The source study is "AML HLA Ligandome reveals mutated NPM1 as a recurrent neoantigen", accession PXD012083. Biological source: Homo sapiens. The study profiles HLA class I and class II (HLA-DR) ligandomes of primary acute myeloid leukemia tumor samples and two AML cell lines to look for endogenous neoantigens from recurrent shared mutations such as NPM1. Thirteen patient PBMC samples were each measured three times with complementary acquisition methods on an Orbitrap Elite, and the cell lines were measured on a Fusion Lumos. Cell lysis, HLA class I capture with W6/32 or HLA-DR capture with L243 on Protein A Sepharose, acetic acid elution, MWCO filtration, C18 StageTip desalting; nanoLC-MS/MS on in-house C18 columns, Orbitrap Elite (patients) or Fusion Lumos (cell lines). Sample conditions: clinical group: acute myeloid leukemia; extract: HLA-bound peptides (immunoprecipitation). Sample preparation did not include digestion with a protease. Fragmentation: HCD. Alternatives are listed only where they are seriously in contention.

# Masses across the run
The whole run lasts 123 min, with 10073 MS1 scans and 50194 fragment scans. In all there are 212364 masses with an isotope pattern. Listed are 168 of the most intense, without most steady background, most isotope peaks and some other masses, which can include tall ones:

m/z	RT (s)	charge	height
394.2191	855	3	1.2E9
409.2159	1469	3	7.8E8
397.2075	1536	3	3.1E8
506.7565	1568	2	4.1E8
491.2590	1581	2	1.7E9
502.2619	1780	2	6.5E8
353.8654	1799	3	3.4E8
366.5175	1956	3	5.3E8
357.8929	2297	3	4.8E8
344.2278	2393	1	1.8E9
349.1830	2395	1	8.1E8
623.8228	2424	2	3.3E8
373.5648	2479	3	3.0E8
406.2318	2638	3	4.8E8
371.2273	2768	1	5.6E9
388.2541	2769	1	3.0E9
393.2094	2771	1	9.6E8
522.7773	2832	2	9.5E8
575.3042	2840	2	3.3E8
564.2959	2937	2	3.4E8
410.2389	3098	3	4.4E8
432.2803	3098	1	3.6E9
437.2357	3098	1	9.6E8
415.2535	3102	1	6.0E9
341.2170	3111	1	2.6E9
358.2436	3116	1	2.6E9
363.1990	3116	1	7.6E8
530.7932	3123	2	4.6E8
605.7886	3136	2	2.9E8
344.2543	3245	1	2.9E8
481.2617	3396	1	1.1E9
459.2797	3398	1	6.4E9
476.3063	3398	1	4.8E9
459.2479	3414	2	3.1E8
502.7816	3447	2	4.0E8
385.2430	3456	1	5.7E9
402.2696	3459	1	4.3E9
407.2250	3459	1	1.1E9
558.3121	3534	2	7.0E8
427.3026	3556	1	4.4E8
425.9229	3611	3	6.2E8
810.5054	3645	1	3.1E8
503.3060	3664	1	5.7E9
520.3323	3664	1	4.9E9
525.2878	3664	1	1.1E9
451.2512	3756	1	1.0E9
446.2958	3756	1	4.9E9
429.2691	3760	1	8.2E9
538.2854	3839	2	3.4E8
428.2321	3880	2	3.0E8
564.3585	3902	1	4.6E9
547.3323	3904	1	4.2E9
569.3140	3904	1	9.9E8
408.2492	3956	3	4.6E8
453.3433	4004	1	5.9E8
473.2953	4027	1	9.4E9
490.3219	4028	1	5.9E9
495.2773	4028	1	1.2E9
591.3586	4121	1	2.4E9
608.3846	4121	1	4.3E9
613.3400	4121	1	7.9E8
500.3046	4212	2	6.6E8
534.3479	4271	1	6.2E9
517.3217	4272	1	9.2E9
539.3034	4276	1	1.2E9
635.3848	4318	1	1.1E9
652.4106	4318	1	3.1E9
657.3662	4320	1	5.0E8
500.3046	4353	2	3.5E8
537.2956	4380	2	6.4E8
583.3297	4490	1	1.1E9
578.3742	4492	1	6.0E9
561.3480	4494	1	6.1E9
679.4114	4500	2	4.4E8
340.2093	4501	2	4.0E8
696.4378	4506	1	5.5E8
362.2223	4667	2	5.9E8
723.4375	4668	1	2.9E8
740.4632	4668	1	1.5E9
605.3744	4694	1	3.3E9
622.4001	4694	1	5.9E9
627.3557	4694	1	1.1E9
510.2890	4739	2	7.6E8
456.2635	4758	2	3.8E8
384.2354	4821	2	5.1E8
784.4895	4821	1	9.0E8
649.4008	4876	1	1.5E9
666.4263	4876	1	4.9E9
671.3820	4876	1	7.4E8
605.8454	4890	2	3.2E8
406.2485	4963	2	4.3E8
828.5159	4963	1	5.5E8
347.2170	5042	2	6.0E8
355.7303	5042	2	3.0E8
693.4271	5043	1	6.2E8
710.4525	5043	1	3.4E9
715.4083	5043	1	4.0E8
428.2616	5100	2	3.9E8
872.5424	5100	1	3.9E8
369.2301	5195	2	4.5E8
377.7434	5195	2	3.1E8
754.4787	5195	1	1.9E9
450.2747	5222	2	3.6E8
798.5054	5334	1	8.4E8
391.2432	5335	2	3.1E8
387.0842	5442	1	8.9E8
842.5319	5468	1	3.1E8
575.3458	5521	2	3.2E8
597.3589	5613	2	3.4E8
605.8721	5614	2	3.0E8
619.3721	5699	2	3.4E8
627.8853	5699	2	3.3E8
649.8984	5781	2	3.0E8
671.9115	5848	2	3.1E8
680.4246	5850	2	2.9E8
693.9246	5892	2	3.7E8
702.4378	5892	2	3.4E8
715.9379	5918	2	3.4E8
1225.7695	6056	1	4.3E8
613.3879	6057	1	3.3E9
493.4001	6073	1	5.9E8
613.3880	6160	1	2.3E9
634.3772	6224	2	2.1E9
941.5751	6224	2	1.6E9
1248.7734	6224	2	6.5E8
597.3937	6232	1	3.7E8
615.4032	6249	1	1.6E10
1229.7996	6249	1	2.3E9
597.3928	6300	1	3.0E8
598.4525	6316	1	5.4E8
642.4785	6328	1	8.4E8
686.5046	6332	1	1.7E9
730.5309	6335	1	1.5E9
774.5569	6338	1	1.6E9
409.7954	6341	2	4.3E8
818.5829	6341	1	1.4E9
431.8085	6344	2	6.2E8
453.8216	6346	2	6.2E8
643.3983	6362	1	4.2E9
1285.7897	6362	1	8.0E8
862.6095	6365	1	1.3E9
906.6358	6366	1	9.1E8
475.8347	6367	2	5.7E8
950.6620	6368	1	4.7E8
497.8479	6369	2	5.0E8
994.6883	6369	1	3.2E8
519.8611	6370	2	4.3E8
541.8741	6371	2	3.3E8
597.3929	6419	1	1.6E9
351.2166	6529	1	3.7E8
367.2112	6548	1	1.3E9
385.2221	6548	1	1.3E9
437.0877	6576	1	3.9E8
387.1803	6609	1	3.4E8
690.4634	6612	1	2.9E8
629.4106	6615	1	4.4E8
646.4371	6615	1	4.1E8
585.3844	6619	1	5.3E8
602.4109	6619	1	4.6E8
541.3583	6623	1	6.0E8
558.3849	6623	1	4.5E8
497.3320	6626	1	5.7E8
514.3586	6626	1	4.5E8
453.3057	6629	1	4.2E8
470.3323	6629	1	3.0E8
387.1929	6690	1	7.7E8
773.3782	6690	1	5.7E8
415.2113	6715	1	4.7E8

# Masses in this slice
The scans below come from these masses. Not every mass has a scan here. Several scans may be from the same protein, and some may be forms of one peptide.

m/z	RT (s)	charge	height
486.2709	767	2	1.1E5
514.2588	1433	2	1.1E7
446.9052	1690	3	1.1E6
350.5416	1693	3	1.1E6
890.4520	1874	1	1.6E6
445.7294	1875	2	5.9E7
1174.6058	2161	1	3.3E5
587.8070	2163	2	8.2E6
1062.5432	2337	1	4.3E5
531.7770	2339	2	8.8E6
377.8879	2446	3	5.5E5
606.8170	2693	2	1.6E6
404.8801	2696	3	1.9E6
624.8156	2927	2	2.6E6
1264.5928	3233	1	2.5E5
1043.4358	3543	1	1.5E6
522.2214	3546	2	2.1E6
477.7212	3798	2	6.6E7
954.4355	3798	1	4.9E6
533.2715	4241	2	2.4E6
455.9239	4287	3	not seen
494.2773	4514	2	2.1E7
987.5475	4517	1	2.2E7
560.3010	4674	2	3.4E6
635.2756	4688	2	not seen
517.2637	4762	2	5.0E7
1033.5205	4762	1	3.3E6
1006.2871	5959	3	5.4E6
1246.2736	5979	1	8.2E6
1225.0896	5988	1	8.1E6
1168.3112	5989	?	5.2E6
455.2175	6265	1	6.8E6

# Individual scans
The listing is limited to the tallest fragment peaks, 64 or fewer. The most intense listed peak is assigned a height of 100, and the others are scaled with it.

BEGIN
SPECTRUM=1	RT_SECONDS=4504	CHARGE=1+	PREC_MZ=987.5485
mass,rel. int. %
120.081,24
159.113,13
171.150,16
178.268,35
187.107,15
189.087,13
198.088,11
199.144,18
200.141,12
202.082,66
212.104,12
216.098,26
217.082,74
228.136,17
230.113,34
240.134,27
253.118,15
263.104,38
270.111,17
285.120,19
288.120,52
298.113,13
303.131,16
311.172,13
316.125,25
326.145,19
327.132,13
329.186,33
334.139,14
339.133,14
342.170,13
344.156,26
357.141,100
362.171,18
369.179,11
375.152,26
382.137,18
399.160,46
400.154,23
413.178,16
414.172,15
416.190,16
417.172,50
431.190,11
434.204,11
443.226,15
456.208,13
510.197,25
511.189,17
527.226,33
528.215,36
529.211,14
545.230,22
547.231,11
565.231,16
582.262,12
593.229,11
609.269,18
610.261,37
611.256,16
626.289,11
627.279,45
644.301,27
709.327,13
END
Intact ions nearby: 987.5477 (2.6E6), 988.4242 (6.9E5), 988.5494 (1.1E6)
Peak assignments:
mz,ion
202.082,b2 +NS
316.125,b3 +N
417.172,b4 +T
545.230,b5 +Q
644.301,b6 +V
399.160,b4-H2O
527.226,b5-H2O
626.289,b6-H2O
627.279,b6-NH3
285.120,int SNT-H2O
303.131,int SNT
326.145,int NTQ-H2O
344.156,int NTQ
431.190,int SNTQ
443.226,int NTQV
Peptide: NSNTQVVLL
Probability: 0.98
Next best: none
Source protein: Eukaryotic initiation factor 4A-I (EIF4A1, P60842)

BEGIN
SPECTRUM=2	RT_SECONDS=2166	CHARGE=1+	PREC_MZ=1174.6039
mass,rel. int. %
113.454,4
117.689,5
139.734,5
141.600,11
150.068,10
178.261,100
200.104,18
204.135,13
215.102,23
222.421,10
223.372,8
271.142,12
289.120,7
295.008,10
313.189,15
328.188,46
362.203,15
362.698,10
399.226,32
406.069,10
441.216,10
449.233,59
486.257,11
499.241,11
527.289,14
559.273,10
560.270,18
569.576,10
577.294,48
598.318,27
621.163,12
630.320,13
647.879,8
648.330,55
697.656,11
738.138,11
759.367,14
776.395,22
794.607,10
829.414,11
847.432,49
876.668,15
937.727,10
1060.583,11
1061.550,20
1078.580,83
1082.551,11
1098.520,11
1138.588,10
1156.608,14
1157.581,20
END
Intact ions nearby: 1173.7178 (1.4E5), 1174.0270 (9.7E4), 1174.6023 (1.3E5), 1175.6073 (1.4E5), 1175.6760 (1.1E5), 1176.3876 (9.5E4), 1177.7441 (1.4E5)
Peak assignments:
mz,ion
204.135,y2 +GK
362.203,y4 +GT
449.233,y5 +S
577.294,y6 +Q
648.330,y7 +A
776.395,y8 +Q
847.432,y9 +A
215.102,b2 +DV
328.188,b3 +I
399.226,b4 +A
527.289,b5 +Q
598.318,b6 +A
559.273,y6-H2O
560.270,y6-NH3
630.320,y7-H2O
759.367,y8-NH3
829.414,y9-H2O
1156.608,parent-H2O
1157.581,parent-NH3
200.104,int AQ
271.142,int AQA
313.189,int IAQ
Peptide: DVIAQAQSGTGK
Probability: 0.99
Next best: none
Source protein: Eukaryotic initiation factor 4A-I (EIF4A1, P60842) (or a close relative)

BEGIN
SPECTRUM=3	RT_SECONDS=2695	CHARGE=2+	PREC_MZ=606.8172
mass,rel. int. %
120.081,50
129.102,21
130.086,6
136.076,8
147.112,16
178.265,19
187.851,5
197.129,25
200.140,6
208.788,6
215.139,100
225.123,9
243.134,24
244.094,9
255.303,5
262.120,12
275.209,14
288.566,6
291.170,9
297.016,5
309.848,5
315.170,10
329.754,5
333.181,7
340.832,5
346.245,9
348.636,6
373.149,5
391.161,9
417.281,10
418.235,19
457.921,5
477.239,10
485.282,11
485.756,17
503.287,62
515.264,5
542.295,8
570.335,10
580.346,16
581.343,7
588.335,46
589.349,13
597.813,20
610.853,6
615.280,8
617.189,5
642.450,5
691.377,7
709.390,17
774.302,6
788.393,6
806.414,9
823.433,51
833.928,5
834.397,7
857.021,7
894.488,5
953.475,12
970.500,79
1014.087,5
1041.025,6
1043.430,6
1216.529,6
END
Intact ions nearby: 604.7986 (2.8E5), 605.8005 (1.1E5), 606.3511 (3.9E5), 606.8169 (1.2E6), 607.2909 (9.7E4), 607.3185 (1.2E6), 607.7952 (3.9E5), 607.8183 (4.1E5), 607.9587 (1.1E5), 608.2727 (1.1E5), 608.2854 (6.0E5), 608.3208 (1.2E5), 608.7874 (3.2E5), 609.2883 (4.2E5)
Peak assignments:
mz,ion
147.112,y1 +K
275.209,y2 +K
346.245,y3 +A
417.281,y4 +A
580.346,y5 +Y
709.390,y6 +E
823.433,y7 +N
970.500,y8 +F
485.756,y8++
542.295,y9++ +I
243.134,b2 +EI
129.102,y1-H2O
130.086,y1-NH3
691.377,y6-H2O
806.414,y7-NH3
953.475,y8-NH3
477.239,y8-NH3++
225.123,b2-H2O
615.280,b5-H2O
215.139,a2
597.813,parent-H2O++
200.140,int AK
244.094,int NE
262.120,int FN
373.149,int FNE-H2O
391.161,int FNE
120.081,F immonium
136.076,Y immonium
Peptide: EIFNEYAAKK
Probability: 0.99
Next best: none
Source protein: RNA-splicing ligase RtcB homolog (RTCB, Q9Y3I0)

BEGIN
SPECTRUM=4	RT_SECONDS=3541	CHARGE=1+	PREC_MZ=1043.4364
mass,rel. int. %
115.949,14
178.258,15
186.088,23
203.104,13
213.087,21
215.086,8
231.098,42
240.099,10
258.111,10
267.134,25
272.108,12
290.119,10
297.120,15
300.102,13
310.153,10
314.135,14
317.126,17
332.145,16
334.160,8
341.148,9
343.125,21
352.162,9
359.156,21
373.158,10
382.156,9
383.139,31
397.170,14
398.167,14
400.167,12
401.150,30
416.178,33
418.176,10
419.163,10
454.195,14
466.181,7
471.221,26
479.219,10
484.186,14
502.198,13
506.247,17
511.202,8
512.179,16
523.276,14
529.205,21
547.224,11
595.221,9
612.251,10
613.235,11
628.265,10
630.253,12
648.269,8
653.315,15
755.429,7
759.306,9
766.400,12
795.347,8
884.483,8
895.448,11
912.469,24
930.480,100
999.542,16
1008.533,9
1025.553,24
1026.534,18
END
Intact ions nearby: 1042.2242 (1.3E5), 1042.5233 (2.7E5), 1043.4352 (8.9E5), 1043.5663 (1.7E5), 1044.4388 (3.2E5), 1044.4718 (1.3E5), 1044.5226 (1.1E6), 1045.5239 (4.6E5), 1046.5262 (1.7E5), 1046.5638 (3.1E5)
Peak assignments:
mz,ion
267.134,y2 +TF
628.265,y5 +MTE
231.098,b2 +TE
359.156,b3 +Q
416.178,b4 +G
547.224,b5 +M
648.269,b6 +T
479.219,y4-H2O
398.167,b4-H2O
529.205,b5-H2O
630.253,b6-H2O
203.104,a2
272.108,int GMT-H2O
290.119,int GMT
314.135,int TET-H2O
317.126,int QGM
332.145,int TET
418.176,int QGMT
419.163,int GMTE
Peptide: TEQGMTETF
Probability: 0.95
Next best: none
Source protein: RNA-splicing ligase RtcB homolog (RTCB, Q9Y3I0)

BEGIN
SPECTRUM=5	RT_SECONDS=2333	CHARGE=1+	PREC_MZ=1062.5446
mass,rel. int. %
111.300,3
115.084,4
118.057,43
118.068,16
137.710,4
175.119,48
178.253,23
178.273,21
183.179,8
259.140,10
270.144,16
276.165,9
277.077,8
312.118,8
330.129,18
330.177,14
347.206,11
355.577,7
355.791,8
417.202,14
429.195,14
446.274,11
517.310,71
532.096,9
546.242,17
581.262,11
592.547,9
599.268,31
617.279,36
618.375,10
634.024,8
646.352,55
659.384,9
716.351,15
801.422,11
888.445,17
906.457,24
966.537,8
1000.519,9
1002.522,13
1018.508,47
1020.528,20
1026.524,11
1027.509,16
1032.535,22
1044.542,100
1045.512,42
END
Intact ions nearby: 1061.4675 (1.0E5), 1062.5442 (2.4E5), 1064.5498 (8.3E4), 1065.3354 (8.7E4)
Peak assignments:
mz,ion
175.119,y1 +R
276.165,y2 +T
347.206,y3 +A
446.274,y4 +V
517.310,y5 +A
646.352,y6 +E
417.202,b4
546.242,b5 +E
617.279,b6 +A
716.351,b7 +V
888.445,b9 +AT
599.268,b6-H2O
1044.542,parent-H2O
1045.512,parent-NH3
312.118,int EEA-H2O
330.129,int EEA
Peptide: STVEEAVATR
Probability: 0.99
Next best: none
Source protein: Apoptotic chromatin condensation inducer in the nucleus (ACIN1, Q9UKV3)

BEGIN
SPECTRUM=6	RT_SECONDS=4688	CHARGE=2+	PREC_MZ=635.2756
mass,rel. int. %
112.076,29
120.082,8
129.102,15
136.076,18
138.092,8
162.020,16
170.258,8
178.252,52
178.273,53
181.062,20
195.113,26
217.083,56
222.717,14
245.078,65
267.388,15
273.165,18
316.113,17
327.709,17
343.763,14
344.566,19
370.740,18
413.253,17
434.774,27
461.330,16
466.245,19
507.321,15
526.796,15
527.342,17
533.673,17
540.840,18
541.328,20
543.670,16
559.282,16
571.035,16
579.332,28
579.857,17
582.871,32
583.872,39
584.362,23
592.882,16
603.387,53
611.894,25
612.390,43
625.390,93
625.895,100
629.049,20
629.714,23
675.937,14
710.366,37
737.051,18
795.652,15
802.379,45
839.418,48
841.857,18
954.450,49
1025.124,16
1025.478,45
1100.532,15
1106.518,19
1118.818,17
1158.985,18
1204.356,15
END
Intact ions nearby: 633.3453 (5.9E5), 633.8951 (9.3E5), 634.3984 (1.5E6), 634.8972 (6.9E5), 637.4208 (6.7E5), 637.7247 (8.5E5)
Peak assignments:
mz,ion
466.245,y4
579.332,y5 +L
710.366,y6 +M
839.418,y7 +E
954.450,y8 +D
1025.478,y9 +A
245.078,b2 +DE
316.113,b3 +A
217.083,a2
120.082,F immonium
Peptide: DEADEMLSRGF
Probability: 0.99
Next best: none
Source protein: Eukaryotic initiation factor 4A-I (EIF4A1, P60842) (or a close relative)

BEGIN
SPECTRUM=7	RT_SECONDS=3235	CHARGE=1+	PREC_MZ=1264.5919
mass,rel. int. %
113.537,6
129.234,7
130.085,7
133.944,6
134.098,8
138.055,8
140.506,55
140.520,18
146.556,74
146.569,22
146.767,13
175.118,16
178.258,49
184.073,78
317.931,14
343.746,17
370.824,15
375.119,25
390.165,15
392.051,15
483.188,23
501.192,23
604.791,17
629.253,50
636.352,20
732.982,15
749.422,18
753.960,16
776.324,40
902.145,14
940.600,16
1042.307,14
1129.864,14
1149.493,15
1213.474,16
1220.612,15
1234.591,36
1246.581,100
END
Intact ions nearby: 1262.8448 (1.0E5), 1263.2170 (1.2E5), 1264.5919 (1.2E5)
Peak assignments:
mz,ion
175.118,y1 +R
636.352,y6
501.192,b5
629.253,b6 +Q
776.324,b7 +F
1246.581,parent-H2O
390.165,int SSSQ
Peptide: (-17.03)-QSSSQQFSGIGR
Probability: 0.90
Next best: none
Source protein: Probable ATP-dependent RNA helicase DDX17 (DDX17, Q92841)

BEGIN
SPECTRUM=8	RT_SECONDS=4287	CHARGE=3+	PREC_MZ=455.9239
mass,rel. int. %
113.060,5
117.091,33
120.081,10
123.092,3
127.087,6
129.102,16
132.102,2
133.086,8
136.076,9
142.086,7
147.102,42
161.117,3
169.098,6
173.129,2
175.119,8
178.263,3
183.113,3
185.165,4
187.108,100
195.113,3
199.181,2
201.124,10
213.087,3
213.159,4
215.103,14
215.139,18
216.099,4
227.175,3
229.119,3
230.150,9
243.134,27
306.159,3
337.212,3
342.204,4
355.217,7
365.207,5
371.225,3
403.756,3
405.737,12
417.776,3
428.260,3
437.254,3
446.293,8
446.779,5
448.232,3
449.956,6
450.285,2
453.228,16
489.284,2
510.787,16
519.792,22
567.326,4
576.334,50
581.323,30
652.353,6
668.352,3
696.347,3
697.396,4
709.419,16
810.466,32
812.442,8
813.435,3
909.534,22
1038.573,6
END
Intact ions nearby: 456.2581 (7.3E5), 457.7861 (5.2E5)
Peak assignments:
mz,ion
175.119,y1 +R
306.159,y2 +M
453.228,y3 +F
581.323,y4 +K
709.419,y5 +K
810.466,y6 +T
405.737,y6++
909.534,y7 +V
1038.573,y8 +E
519.792,y8++
576.334,y9++ +L
215.103,b2 +DV
510.787,y8-H2O++
567.326,y9-H2O++
187.108,a2
173.129,int VT-CO
183.113,int VT-H2O
185.165,int VL-CO
201.124,int VT
213.159,int VL
215.139,int LE-CO
229.119,int EV
230.150,int TK
243.134,int LE
342.204,int VLE
120.081,F immonium
Peptide: DVLEVTKKFMR
Probability: 0.99
Next best: none
Source protein: Eukaryotic initiation factor 4A-I (EIF4A1, P60842) (or a close relative)

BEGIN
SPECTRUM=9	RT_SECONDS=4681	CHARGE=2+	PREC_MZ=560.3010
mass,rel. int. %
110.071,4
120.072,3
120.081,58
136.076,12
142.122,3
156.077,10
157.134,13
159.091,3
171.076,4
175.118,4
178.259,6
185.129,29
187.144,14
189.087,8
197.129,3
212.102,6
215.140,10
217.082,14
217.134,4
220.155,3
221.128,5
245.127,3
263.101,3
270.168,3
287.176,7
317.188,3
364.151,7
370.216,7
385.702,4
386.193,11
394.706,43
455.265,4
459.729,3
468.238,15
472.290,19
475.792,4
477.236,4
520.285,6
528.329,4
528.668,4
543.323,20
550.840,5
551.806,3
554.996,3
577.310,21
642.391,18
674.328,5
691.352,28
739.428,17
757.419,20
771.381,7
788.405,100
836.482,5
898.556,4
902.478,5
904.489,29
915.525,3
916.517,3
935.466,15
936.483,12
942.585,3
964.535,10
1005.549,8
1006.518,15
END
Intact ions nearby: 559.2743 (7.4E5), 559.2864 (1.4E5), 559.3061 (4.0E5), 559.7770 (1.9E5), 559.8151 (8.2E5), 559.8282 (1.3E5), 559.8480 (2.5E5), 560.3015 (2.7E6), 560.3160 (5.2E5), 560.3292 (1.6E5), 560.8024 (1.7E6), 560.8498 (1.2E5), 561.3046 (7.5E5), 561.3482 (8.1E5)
Peak assignments:
mz,ion
175.118,y1 +R
520.285,y4 +PFT
577.310,y5 +G
691.352,y6 +N
788.405,y7 +P
394.706,y7++
935.466,y8 +F
468.238,y8++
1006.518,y9 +A
185.129,b2 +LA
674.328,y6-NH3
771.381,y7-NH3
385.702,y7-H2O++
386.193,y7-NH3++
459.729,y8-NH3++
157.134,a2
212.102,int PN
217.134,int FP-CO
245.127,int FP
120.081,F immonium
Peptide: LAFPNGPFTR
Probability: 0.99
Next best: none
Source protein: Phosphatidylserine synthase 1 (PTDSS1, P48651)

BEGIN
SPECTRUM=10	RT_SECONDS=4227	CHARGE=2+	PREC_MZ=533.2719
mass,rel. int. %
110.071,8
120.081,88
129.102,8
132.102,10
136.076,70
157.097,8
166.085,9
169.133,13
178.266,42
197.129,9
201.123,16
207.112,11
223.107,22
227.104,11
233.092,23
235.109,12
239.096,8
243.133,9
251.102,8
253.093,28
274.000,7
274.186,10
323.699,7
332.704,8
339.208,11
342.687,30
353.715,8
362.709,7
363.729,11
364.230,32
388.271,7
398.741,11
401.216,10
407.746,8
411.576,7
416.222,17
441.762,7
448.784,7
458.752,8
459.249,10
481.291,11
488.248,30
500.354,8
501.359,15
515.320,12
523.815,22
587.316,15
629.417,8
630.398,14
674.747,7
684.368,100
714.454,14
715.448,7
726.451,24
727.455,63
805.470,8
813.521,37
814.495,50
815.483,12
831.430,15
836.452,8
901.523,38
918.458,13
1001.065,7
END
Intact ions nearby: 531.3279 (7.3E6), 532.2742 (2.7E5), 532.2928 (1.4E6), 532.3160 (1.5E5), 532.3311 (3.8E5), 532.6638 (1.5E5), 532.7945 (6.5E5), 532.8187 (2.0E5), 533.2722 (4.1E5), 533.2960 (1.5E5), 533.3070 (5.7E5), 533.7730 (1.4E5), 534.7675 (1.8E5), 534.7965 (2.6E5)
Peak assignments:
mz,ion
401.216,y3 +PER
488.248,y4 +S
587.316,y5 +V
684.368,y6 +P
342.687,y6++
831.430,y7 +F
416.222,y7++
235.109,b2 +FS
207.112,a2
120.081,F immonium
Peptide: FSFPVSPER
Probability: 0.99
Next best: none
Source protein: Dapper homolog 3 (DACT3, Q96B18)

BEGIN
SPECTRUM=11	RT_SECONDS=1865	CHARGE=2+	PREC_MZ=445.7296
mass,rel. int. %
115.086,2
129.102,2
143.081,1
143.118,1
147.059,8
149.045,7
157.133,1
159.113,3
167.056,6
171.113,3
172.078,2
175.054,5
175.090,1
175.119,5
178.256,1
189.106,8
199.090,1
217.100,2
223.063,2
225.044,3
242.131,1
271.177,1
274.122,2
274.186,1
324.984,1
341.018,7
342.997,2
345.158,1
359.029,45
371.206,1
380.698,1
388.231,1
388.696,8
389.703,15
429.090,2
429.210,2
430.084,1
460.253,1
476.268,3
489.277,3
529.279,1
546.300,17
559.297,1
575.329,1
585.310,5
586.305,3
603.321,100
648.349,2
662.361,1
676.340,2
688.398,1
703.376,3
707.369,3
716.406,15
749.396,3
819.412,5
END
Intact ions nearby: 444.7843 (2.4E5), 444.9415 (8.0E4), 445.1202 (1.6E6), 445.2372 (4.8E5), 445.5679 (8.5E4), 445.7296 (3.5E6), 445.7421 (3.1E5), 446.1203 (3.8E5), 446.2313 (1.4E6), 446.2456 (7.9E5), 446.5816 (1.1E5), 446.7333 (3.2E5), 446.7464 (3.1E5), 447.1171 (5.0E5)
Peak assignments:
mz,ion
175.119,y1 +R
274.186,y2 +V
388.231,y3 +N
489.277,y4 +T
546.300,y5 +G
603.321,y6 +G
716.406,y7 +I
819.412,y8 +C
175.054,b2 +AC
345.158,b4 +IG
371.206,y3-NH3
585.310,y6-H2O
147.059,a2
143.118,int IG-CO
171.113,int IG
189.106,int CI-CO
217.100,int CI
274.122,int CIG
Peptide: ACIGGTNVR
Probability: 0.99
Next best: none
Source protein: Eukaryotic initiation factor 4A-I (EIF4A1, P60842) (or a close relative)

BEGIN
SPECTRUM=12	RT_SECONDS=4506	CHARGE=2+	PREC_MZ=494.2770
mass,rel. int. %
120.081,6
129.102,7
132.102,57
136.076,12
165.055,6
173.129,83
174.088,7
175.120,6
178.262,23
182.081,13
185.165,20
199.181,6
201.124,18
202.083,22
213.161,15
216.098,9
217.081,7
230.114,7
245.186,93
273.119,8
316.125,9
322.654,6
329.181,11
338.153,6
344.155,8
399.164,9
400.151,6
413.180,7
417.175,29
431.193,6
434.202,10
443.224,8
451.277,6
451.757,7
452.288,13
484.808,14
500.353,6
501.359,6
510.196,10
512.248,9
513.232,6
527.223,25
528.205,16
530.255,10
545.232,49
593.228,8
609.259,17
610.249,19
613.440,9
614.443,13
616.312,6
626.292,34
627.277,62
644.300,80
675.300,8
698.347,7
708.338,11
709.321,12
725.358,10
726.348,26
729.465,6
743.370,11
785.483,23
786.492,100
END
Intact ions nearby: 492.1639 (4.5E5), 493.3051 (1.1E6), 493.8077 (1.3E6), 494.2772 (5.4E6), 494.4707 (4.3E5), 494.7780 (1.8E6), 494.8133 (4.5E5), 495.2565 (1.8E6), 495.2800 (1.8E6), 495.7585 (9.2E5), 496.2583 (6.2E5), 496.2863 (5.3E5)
Same neutral mass as scan 1, in a different charge state and at about the same time. The peaks in common include scan 1's b2, b3, b4, b5 and b6.
Peak assignments:
mz,ion
132.102,y1 +L
245.186,y2 +L
202.083,b2 +NS
316.125,b3 +N
417.175,b4 +T
545.232,b5 +Q
644.300,b6 +V
743.370,b7 +V
399.164,b4-H2O
400.151,b4-NH3
527.223,b5-H2O
528.205,b5-NH3
626.292,b6-H2O
627.277,b6-NH3
725.358,b7-H2O
726.348,b7-NH3
174.088,a2
185.165,int VL-CO
213.161,int VL
216.098,int NT
230.114,int TQ
329.181,int TQV
344.155,int NTQ
431.193,int SNTQ
443.224,int NTQV
Peptide: NSNTQVVLL
Probability: 0.99
Next best: none
Source protein: Eukaryotic initiation factor 4A-I (EIF4A1, P60842)

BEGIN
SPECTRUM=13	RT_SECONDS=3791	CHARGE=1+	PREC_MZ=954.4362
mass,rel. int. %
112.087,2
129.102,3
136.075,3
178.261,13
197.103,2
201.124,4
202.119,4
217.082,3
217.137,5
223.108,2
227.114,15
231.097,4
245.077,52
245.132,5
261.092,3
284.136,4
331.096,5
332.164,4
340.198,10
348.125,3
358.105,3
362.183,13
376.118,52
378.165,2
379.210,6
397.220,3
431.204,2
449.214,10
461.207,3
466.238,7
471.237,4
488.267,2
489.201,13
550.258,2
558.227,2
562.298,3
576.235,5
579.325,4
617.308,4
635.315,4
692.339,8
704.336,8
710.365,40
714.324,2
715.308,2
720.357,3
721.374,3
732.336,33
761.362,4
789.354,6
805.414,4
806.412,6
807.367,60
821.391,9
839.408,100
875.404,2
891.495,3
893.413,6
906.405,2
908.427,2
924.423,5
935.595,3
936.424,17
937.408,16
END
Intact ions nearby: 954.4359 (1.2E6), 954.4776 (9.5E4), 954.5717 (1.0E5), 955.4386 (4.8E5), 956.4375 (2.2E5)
Against scan 6, the neutral mass is about 315.11 Da lighter. The peaks in common include that scan's b2, y4, y5, y6 and y7.
Peak assignments:
mz,ion
223.108,y2 +GF
379.210,y3 +R
466.238,y4 +S
579.325,y5 +L
710.365,y6 +M
839.408,y7 +E
245.077,b2 +DE
376.118,b3 +M
489.201,b4 +L
576.235,b5 +S
732.336,b6 +R
789.354,b7 +G
449.214,y4-NH3
562.298,y5-NH3
821.391,y7-H2O
558.227,b5-H2O
714.324,b6-H2O
715.308,b6-NH3
217.082,a2
348.125,a3
461.207,a4
704.336,a6
761.362,a7
936.424,parent-H2O
937.408,parent-NH3
201.124,int LS
217.137,int ML-CO
245.132,int ML
261.092,int EM
332.164,int MLS
488.267,int MLSR
112.087,R-NH3 immonium
Peptide: DEMLSRGF
Probability: 0.99
Next best: none
Source protein: Eukaryotic initiation factor 4A-I (EIF4A1, P60842) (or a close relative)

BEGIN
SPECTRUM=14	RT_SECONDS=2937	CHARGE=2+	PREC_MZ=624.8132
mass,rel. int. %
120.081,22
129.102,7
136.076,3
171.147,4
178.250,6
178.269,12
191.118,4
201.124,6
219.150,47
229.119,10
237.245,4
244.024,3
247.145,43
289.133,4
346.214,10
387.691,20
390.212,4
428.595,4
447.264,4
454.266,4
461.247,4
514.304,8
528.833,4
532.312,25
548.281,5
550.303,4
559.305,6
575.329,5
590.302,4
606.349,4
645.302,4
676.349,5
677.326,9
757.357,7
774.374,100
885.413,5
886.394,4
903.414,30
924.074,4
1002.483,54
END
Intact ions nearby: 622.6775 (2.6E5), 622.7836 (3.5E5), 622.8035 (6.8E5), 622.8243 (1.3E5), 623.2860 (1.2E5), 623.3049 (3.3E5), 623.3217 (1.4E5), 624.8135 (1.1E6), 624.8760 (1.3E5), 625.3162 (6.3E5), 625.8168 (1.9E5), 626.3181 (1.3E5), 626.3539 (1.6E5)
Peak assignments:
mz,ion
390.212,y3 +TNR
461.247,y4 +A
677.326,y6 +SE
774.374,y7 +P
387.691,y7++
903.414,y8 +E
1002.483,y9 +V
247.145,b2 +FV
346.214,b3 +V
757.357,y7-NH3
885.413,y8-H2O
886.394,y8-NH3
219.150,a2
201.124,int VE-CO
229.119,int VE
120.081,F immonium
Peptide: FVVEPSEATNR
Probability: 0.99
Next best: none
Source protein: Centromere protein C (CENPC, Q03188)

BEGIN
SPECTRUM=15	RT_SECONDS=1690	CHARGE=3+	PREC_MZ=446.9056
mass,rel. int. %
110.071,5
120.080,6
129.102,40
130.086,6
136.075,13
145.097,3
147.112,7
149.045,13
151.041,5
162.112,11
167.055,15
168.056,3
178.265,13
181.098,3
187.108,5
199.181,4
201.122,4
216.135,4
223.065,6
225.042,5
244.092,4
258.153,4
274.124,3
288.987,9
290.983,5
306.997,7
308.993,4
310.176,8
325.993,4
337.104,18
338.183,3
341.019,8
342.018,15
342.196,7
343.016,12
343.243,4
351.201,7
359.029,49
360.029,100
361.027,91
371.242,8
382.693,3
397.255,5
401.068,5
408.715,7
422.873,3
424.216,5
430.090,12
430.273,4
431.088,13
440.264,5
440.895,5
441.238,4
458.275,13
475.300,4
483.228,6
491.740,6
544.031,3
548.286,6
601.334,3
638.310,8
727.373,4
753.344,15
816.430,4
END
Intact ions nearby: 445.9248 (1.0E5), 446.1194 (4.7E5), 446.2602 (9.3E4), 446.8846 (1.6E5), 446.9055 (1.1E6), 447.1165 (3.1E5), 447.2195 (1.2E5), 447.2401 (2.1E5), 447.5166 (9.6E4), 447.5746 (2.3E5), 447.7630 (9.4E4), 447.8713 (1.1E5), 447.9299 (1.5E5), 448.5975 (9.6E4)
Peak assignments:
mz,ion
147.112,y1 +K
310.176,y2 +Y
424.216,y3 +N
638.310,y5 +DV
753.344,y6 +D
258.153,b2 +RT
371.242,b3 +L
458.275,b4 +S
351.201,b6++ +KD
816.430,b7 +D
408.715,b7++
129.102,y1-H2O
130.086,y1-NH3
440.264,b4-H2O
342.196,b6-H2O++
343.243,a3
440.895,parent-H2O+++
441.238,parent-NH3+++
136.075,Y immonium
Peptide: RTLSKDDVNYK
Probability: 0.99
Next best: none
Source protein: Phosphatidylserine synthase 1 (PTDSS1, P48651)

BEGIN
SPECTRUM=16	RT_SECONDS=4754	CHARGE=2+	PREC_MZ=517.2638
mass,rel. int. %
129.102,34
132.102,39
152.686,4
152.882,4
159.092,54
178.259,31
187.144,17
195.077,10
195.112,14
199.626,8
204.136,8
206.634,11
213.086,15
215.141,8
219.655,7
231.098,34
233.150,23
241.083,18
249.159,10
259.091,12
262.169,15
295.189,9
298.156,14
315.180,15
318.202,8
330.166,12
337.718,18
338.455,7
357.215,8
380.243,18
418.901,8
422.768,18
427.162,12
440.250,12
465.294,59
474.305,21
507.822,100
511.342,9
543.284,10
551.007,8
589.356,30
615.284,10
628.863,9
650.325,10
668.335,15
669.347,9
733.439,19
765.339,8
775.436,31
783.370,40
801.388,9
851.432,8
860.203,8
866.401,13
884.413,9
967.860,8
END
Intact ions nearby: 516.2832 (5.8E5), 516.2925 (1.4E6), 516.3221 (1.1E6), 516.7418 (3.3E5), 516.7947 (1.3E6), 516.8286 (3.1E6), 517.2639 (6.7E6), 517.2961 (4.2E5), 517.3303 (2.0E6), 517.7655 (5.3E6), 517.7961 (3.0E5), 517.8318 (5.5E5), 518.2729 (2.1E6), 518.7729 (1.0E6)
Peak assignments:
mz,ion
132.102,y1 +L
233.150,y2 +T
589.356,y5 +KLD
775.436,y6 +W
259.091,b2 +EE
215.141,y2-H2O
330.166,y3-H2O
241.083,b2-H2O
427.162,b3-H2O
668.335,b5-H2O
783.370,b6-H2O
884.413,b7-H2O
231.098,a2
357.215,int KLD
159.092,W immonium
Peptide: EEWKLDTL
Probability: 0.98
Next best: none
Source protein: Eukaryotic initiation factor 4A-I (EIF4A1, P60842) (or a close relative)

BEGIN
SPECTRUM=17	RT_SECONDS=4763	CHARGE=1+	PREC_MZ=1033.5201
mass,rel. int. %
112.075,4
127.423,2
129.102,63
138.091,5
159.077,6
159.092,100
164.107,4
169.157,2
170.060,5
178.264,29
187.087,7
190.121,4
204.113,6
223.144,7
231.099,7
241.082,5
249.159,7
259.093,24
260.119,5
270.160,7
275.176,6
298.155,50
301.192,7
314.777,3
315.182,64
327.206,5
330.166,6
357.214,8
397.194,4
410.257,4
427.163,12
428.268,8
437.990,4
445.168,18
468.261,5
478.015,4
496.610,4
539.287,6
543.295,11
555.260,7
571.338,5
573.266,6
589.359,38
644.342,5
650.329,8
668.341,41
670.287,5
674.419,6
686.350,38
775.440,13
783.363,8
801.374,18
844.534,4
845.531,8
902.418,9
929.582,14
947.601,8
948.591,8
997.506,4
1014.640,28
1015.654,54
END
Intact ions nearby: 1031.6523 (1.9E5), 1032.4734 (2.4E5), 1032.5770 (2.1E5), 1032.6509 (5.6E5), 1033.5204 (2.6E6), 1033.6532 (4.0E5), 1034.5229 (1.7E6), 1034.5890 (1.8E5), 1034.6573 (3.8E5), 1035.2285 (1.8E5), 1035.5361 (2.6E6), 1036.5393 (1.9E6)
Same neutral mass as scan 16, at another charge and at about the same time. The peaks in common include scan 16's b2, y5 and y6.
Peak assignments:
mz,ion
589.359,y5
775.440,y6 +W
259.093,b2 +EE
445.168,b3 +W
573.266,b4 +K
686.350,b5 +L
801.374,b6 +D
902.418,b7 +T
330.166,y3-H2O
571.338,y5-H2O
555.260,b4-H2O
668.341,b5-H2O
783.363,b6-H2O
231.099,a2
357.214,int KLD
428.268,int WKL
543.295,int WKLD
159.092,W immonium
Peptide: EEWKLDTL
Probability: 0.99
Next best: none
Source protein: Eukaryotic initiation factor 4A-I (EIF4A1, P60842) (or a close relative)

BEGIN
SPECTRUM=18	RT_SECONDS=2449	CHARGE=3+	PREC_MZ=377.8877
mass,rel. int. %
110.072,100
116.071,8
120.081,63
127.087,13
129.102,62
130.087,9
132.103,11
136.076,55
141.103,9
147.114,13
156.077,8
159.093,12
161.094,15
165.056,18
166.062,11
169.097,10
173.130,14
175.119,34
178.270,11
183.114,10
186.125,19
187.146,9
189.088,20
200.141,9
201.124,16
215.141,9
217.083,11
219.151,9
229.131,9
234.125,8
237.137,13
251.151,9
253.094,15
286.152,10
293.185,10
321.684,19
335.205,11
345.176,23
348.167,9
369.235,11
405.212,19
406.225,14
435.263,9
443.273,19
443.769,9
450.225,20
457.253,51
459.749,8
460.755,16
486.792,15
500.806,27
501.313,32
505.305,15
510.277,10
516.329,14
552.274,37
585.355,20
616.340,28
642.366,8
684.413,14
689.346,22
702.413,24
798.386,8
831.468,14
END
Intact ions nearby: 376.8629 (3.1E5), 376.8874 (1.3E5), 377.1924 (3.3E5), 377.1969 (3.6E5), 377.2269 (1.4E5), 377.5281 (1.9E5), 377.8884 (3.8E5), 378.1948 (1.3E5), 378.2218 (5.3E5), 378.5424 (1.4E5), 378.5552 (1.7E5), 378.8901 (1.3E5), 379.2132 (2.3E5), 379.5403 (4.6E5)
Peak assignments: no ion series assigned
Peptide: none found

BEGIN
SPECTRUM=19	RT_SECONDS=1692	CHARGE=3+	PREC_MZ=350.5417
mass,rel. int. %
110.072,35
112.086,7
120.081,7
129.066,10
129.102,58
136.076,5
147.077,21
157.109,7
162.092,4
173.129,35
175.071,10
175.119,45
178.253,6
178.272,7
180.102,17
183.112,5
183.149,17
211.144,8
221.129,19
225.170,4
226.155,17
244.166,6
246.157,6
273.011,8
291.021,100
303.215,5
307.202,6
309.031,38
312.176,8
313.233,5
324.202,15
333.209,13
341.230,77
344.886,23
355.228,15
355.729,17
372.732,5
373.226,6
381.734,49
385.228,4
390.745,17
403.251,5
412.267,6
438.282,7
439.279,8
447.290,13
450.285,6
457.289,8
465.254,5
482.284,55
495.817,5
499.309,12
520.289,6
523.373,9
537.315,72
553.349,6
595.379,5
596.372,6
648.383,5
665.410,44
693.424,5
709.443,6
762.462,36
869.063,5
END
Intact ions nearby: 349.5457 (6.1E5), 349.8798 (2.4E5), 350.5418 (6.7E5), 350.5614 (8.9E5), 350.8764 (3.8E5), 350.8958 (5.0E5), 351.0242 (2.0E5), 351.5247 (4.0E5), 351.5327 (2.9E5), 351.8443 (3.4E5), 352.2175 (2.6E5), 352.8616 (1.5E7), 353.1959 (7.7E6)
Peak assignments:
mz,ion
175.119,y1 +R
303.215,y2 +K
450.285,y3 +F
537.315,y4 +S
665.410,y5 +K
333.209,y5++
762.462,y6 +P
381.734,y6++
438.282,y7++ +L
175.071,b2 +SS
157.109,y1-H2O
520.289,y4-NH3
648.383,y5-NH3
324.202,y5-H2O++
372.732,y6-H2O++
373.226,y6-NH3++
147.077,a2
112.086,R-NH3 immonium
120.081,F immonium
Peptide: SSLPKSFKR
Probability: 0.99
Next best: none
Source protein: Apoptotic chromatin condensation inducer in the nucleus (ACIN1, Q9UKV3)

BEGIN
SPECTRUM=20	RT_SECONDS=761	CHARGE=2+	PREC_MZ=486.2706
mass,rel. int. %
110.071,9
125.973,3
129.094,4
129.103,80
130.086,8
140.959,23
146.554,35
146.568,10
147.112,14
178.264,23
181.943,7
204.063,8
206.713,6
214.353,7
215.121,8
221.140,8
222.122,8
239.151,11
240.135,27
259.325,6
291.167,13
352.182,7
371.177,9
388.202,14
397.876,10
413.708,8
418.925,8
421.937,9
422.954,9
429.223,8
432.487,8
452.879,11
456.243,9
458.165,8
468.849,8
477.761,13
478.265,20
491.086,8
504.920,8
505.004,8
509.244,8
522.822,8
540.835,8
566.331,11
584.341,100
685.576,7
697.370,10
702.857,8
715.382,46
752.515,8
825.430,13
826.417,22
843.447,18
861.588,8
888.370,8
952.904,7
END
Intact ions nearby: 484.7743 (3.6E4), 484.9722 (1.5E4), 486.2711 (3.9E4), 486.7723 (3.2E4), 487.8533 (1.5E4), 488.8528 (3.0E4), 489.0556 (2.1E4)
Peak assignments:
mz,ion
147.112,y1 +K
291.167,y3 +GS
584.341,y6 +PPV
715.382,y7 +M
843.447,y8 +Q
388.202,b3 +KQM
825.430,b8
129.103,y1-H2O
130.086,y1-NH3
566.331,y6-H2O
697.370,y7-H2O
826.417,y8-NH3
413.708,y8-NH3++
239.151,b2-H2O
240.135,b2-NH3
371.177,b3-NH3
477.761,parent-NH3++
Peptide: KQMPPVGSK
Probability: 0.99
Next best: none
Source protein: Centromere protein C (CENPC, Q03188)

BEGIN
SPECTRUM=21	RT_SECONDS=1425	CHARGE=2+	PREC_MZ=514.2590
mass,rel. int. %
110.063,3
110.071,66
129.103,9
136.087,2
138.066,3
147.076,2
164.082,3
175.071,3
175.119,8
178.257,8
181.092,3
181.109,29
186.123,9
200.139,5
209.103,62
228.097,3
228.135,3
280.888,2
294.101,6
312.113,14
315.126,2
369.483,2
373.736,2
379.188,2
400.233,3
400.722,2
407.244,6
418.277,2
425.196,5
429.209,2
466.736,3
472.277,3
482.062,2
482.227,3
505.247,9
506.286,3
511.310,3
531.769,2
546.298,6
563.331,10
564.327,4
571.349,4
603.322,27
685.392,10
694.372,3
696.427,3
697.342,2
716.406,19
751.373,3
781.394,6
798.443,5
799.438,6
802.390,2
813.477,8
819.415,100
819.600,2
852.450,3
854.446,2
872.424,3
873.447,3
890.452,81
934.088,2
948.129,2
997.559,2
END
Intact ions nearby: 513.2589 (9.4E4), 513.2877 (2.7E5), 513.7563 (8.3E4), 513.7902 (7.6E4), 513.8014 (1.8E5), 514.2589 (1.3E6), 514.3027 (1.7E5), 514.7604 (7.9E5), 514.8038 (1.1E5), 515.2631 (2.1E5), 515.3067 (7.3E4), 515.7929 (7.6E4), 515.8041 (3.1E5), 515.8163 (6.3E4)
Against scan 11, the neutral mass is about 137.06 Da heavier. Shared peaks include that scan's y1, y5, y6, y7 and y8. Moved by the same mass: scan 11's b2 to 312.113 (b3 here).
Peak assignments:
mz,ion
175.119,y1 +R
546.298,y5
603.322,y6 +G
716.406,y7 +I
819.415,y8 +C
890.452,y9 +A
209.103,b2 +HA
312.113,b3 +C
425.196,b4 +I
802.390,y8-NH3
294.101,b3-H2O
181.109,a2
228.135,int IGG
110.071,H immonium
Peptide: HACIGGTNVR
Probability: 0.99
Next best: none
Source protein: Eukaryotic initiation factor 4A-I (EIF4A1, P60842) (or a close relative)

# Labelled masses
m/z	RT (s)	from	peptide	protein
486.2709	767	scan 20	KQMPPVGSK	CENPC
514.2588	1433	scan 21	HACIGGTNVR	EIF4A1 (or a close relative)
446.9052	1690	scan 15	RTLSKDDVNYK	PTDSS1
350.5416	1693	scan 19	SSLPKSFKR	ACIN1
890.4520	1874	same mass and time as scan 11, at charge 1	ACIGGTNVR	EIF4A1 (or a close relative)
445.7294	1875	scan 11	ACIGGTNVR	EIF4A1 (or a close relative)
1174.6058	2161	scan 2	DVIAQAQSGTGK	EIF4A1 (or a close relative)
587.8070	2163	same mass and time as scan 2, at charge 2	DVIAQAQSGTGK	EIF4A1 (or a close relative)
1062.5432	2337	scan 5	STVEEAVATR	ACIN1
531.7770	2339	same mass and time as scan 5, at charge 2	STVEEAVATR	ACIN1
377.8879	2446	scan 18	unknown	-
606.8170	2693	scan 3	EIFNEYAAKK	RTCB
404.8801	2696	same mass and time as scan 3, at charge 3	EIFNEYAAKK	RTCB
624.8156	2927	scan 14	FVVEPSEATNR	CENPC
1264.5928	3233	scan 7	(-17.03)-QSSSQQFSGIGR	DDX17
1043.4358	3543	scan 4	TEQGMTETF	RTCB
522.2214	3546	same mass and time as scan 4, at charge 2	TEQGMTETF	RTCB
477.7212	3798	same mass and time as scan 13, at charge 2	DEMLSRGF	EIF4A1 (or a close relative)
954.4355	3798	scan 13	DEMLSRGF	EIF4A1 (or a close relative)
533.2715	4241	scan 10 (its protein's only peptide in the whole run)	FSFPVSPER	DACT3 (rests on one peptide)
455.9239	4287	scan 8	DVLEVTKKFMR	EIF4A1 (or a close relative)
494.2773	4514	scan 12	NSNTQVVLL	EIF4A1
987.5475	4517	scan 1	NSNTQVVLL	EIF4A1
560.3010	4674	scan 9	LAFPNGPFTR	PTDSS1
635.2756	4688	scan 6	DEADEMLSRGF	EIF4A1 (or a close relative)
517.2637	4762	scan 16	EEWKLDTL	EIF4A1 (or a close relative)
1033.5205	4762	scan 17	EEWKLDTL	EIF4A1 (or a close relative)
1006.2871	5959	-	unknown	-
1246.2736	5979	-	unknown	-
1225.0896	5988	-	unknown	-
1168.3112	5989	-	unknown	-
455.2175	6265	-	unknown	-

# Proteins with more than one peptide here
- Scans 1, 2, 6, 8, 11, 12, 13, 16, 17 and 21: 8 peptides of Eukaryotic initiation factor 4A-I (EIF4A1, P60842). These scans cover residues 71-82, 132-141, 182-192, 204-212, 219-229 and 256-263 of its 406 residues. 7 of the peptides could also come from a close relative.
- Scans 3 and 4: 2 peptides of RNA-splicing ligase RtcB homolog (RTCB, Q9Y3I0). These scans cover residues 236-245 and 415-423 of its 505 residues.
- Scans 5 and 19: 2 peptides of Apoptotic chromatin condensation inducer in the nucleus (ACIN1, Q9UKV3). These scans cover residues 814-822 and 1057-1066 of its 1341 residues.
- Scans 9 and 15: 2 peptides of Phosphatidylserine synthase 1 (PTDSS1, P48651). These scans cover residues 8-18 and 86-95 of its 473 residues.
- Scans 14 and 20: 2 peptides of Centromere protein C (CENPC, Q03188). These scans cover residues 99-109 and 476-484 of its 943 residues.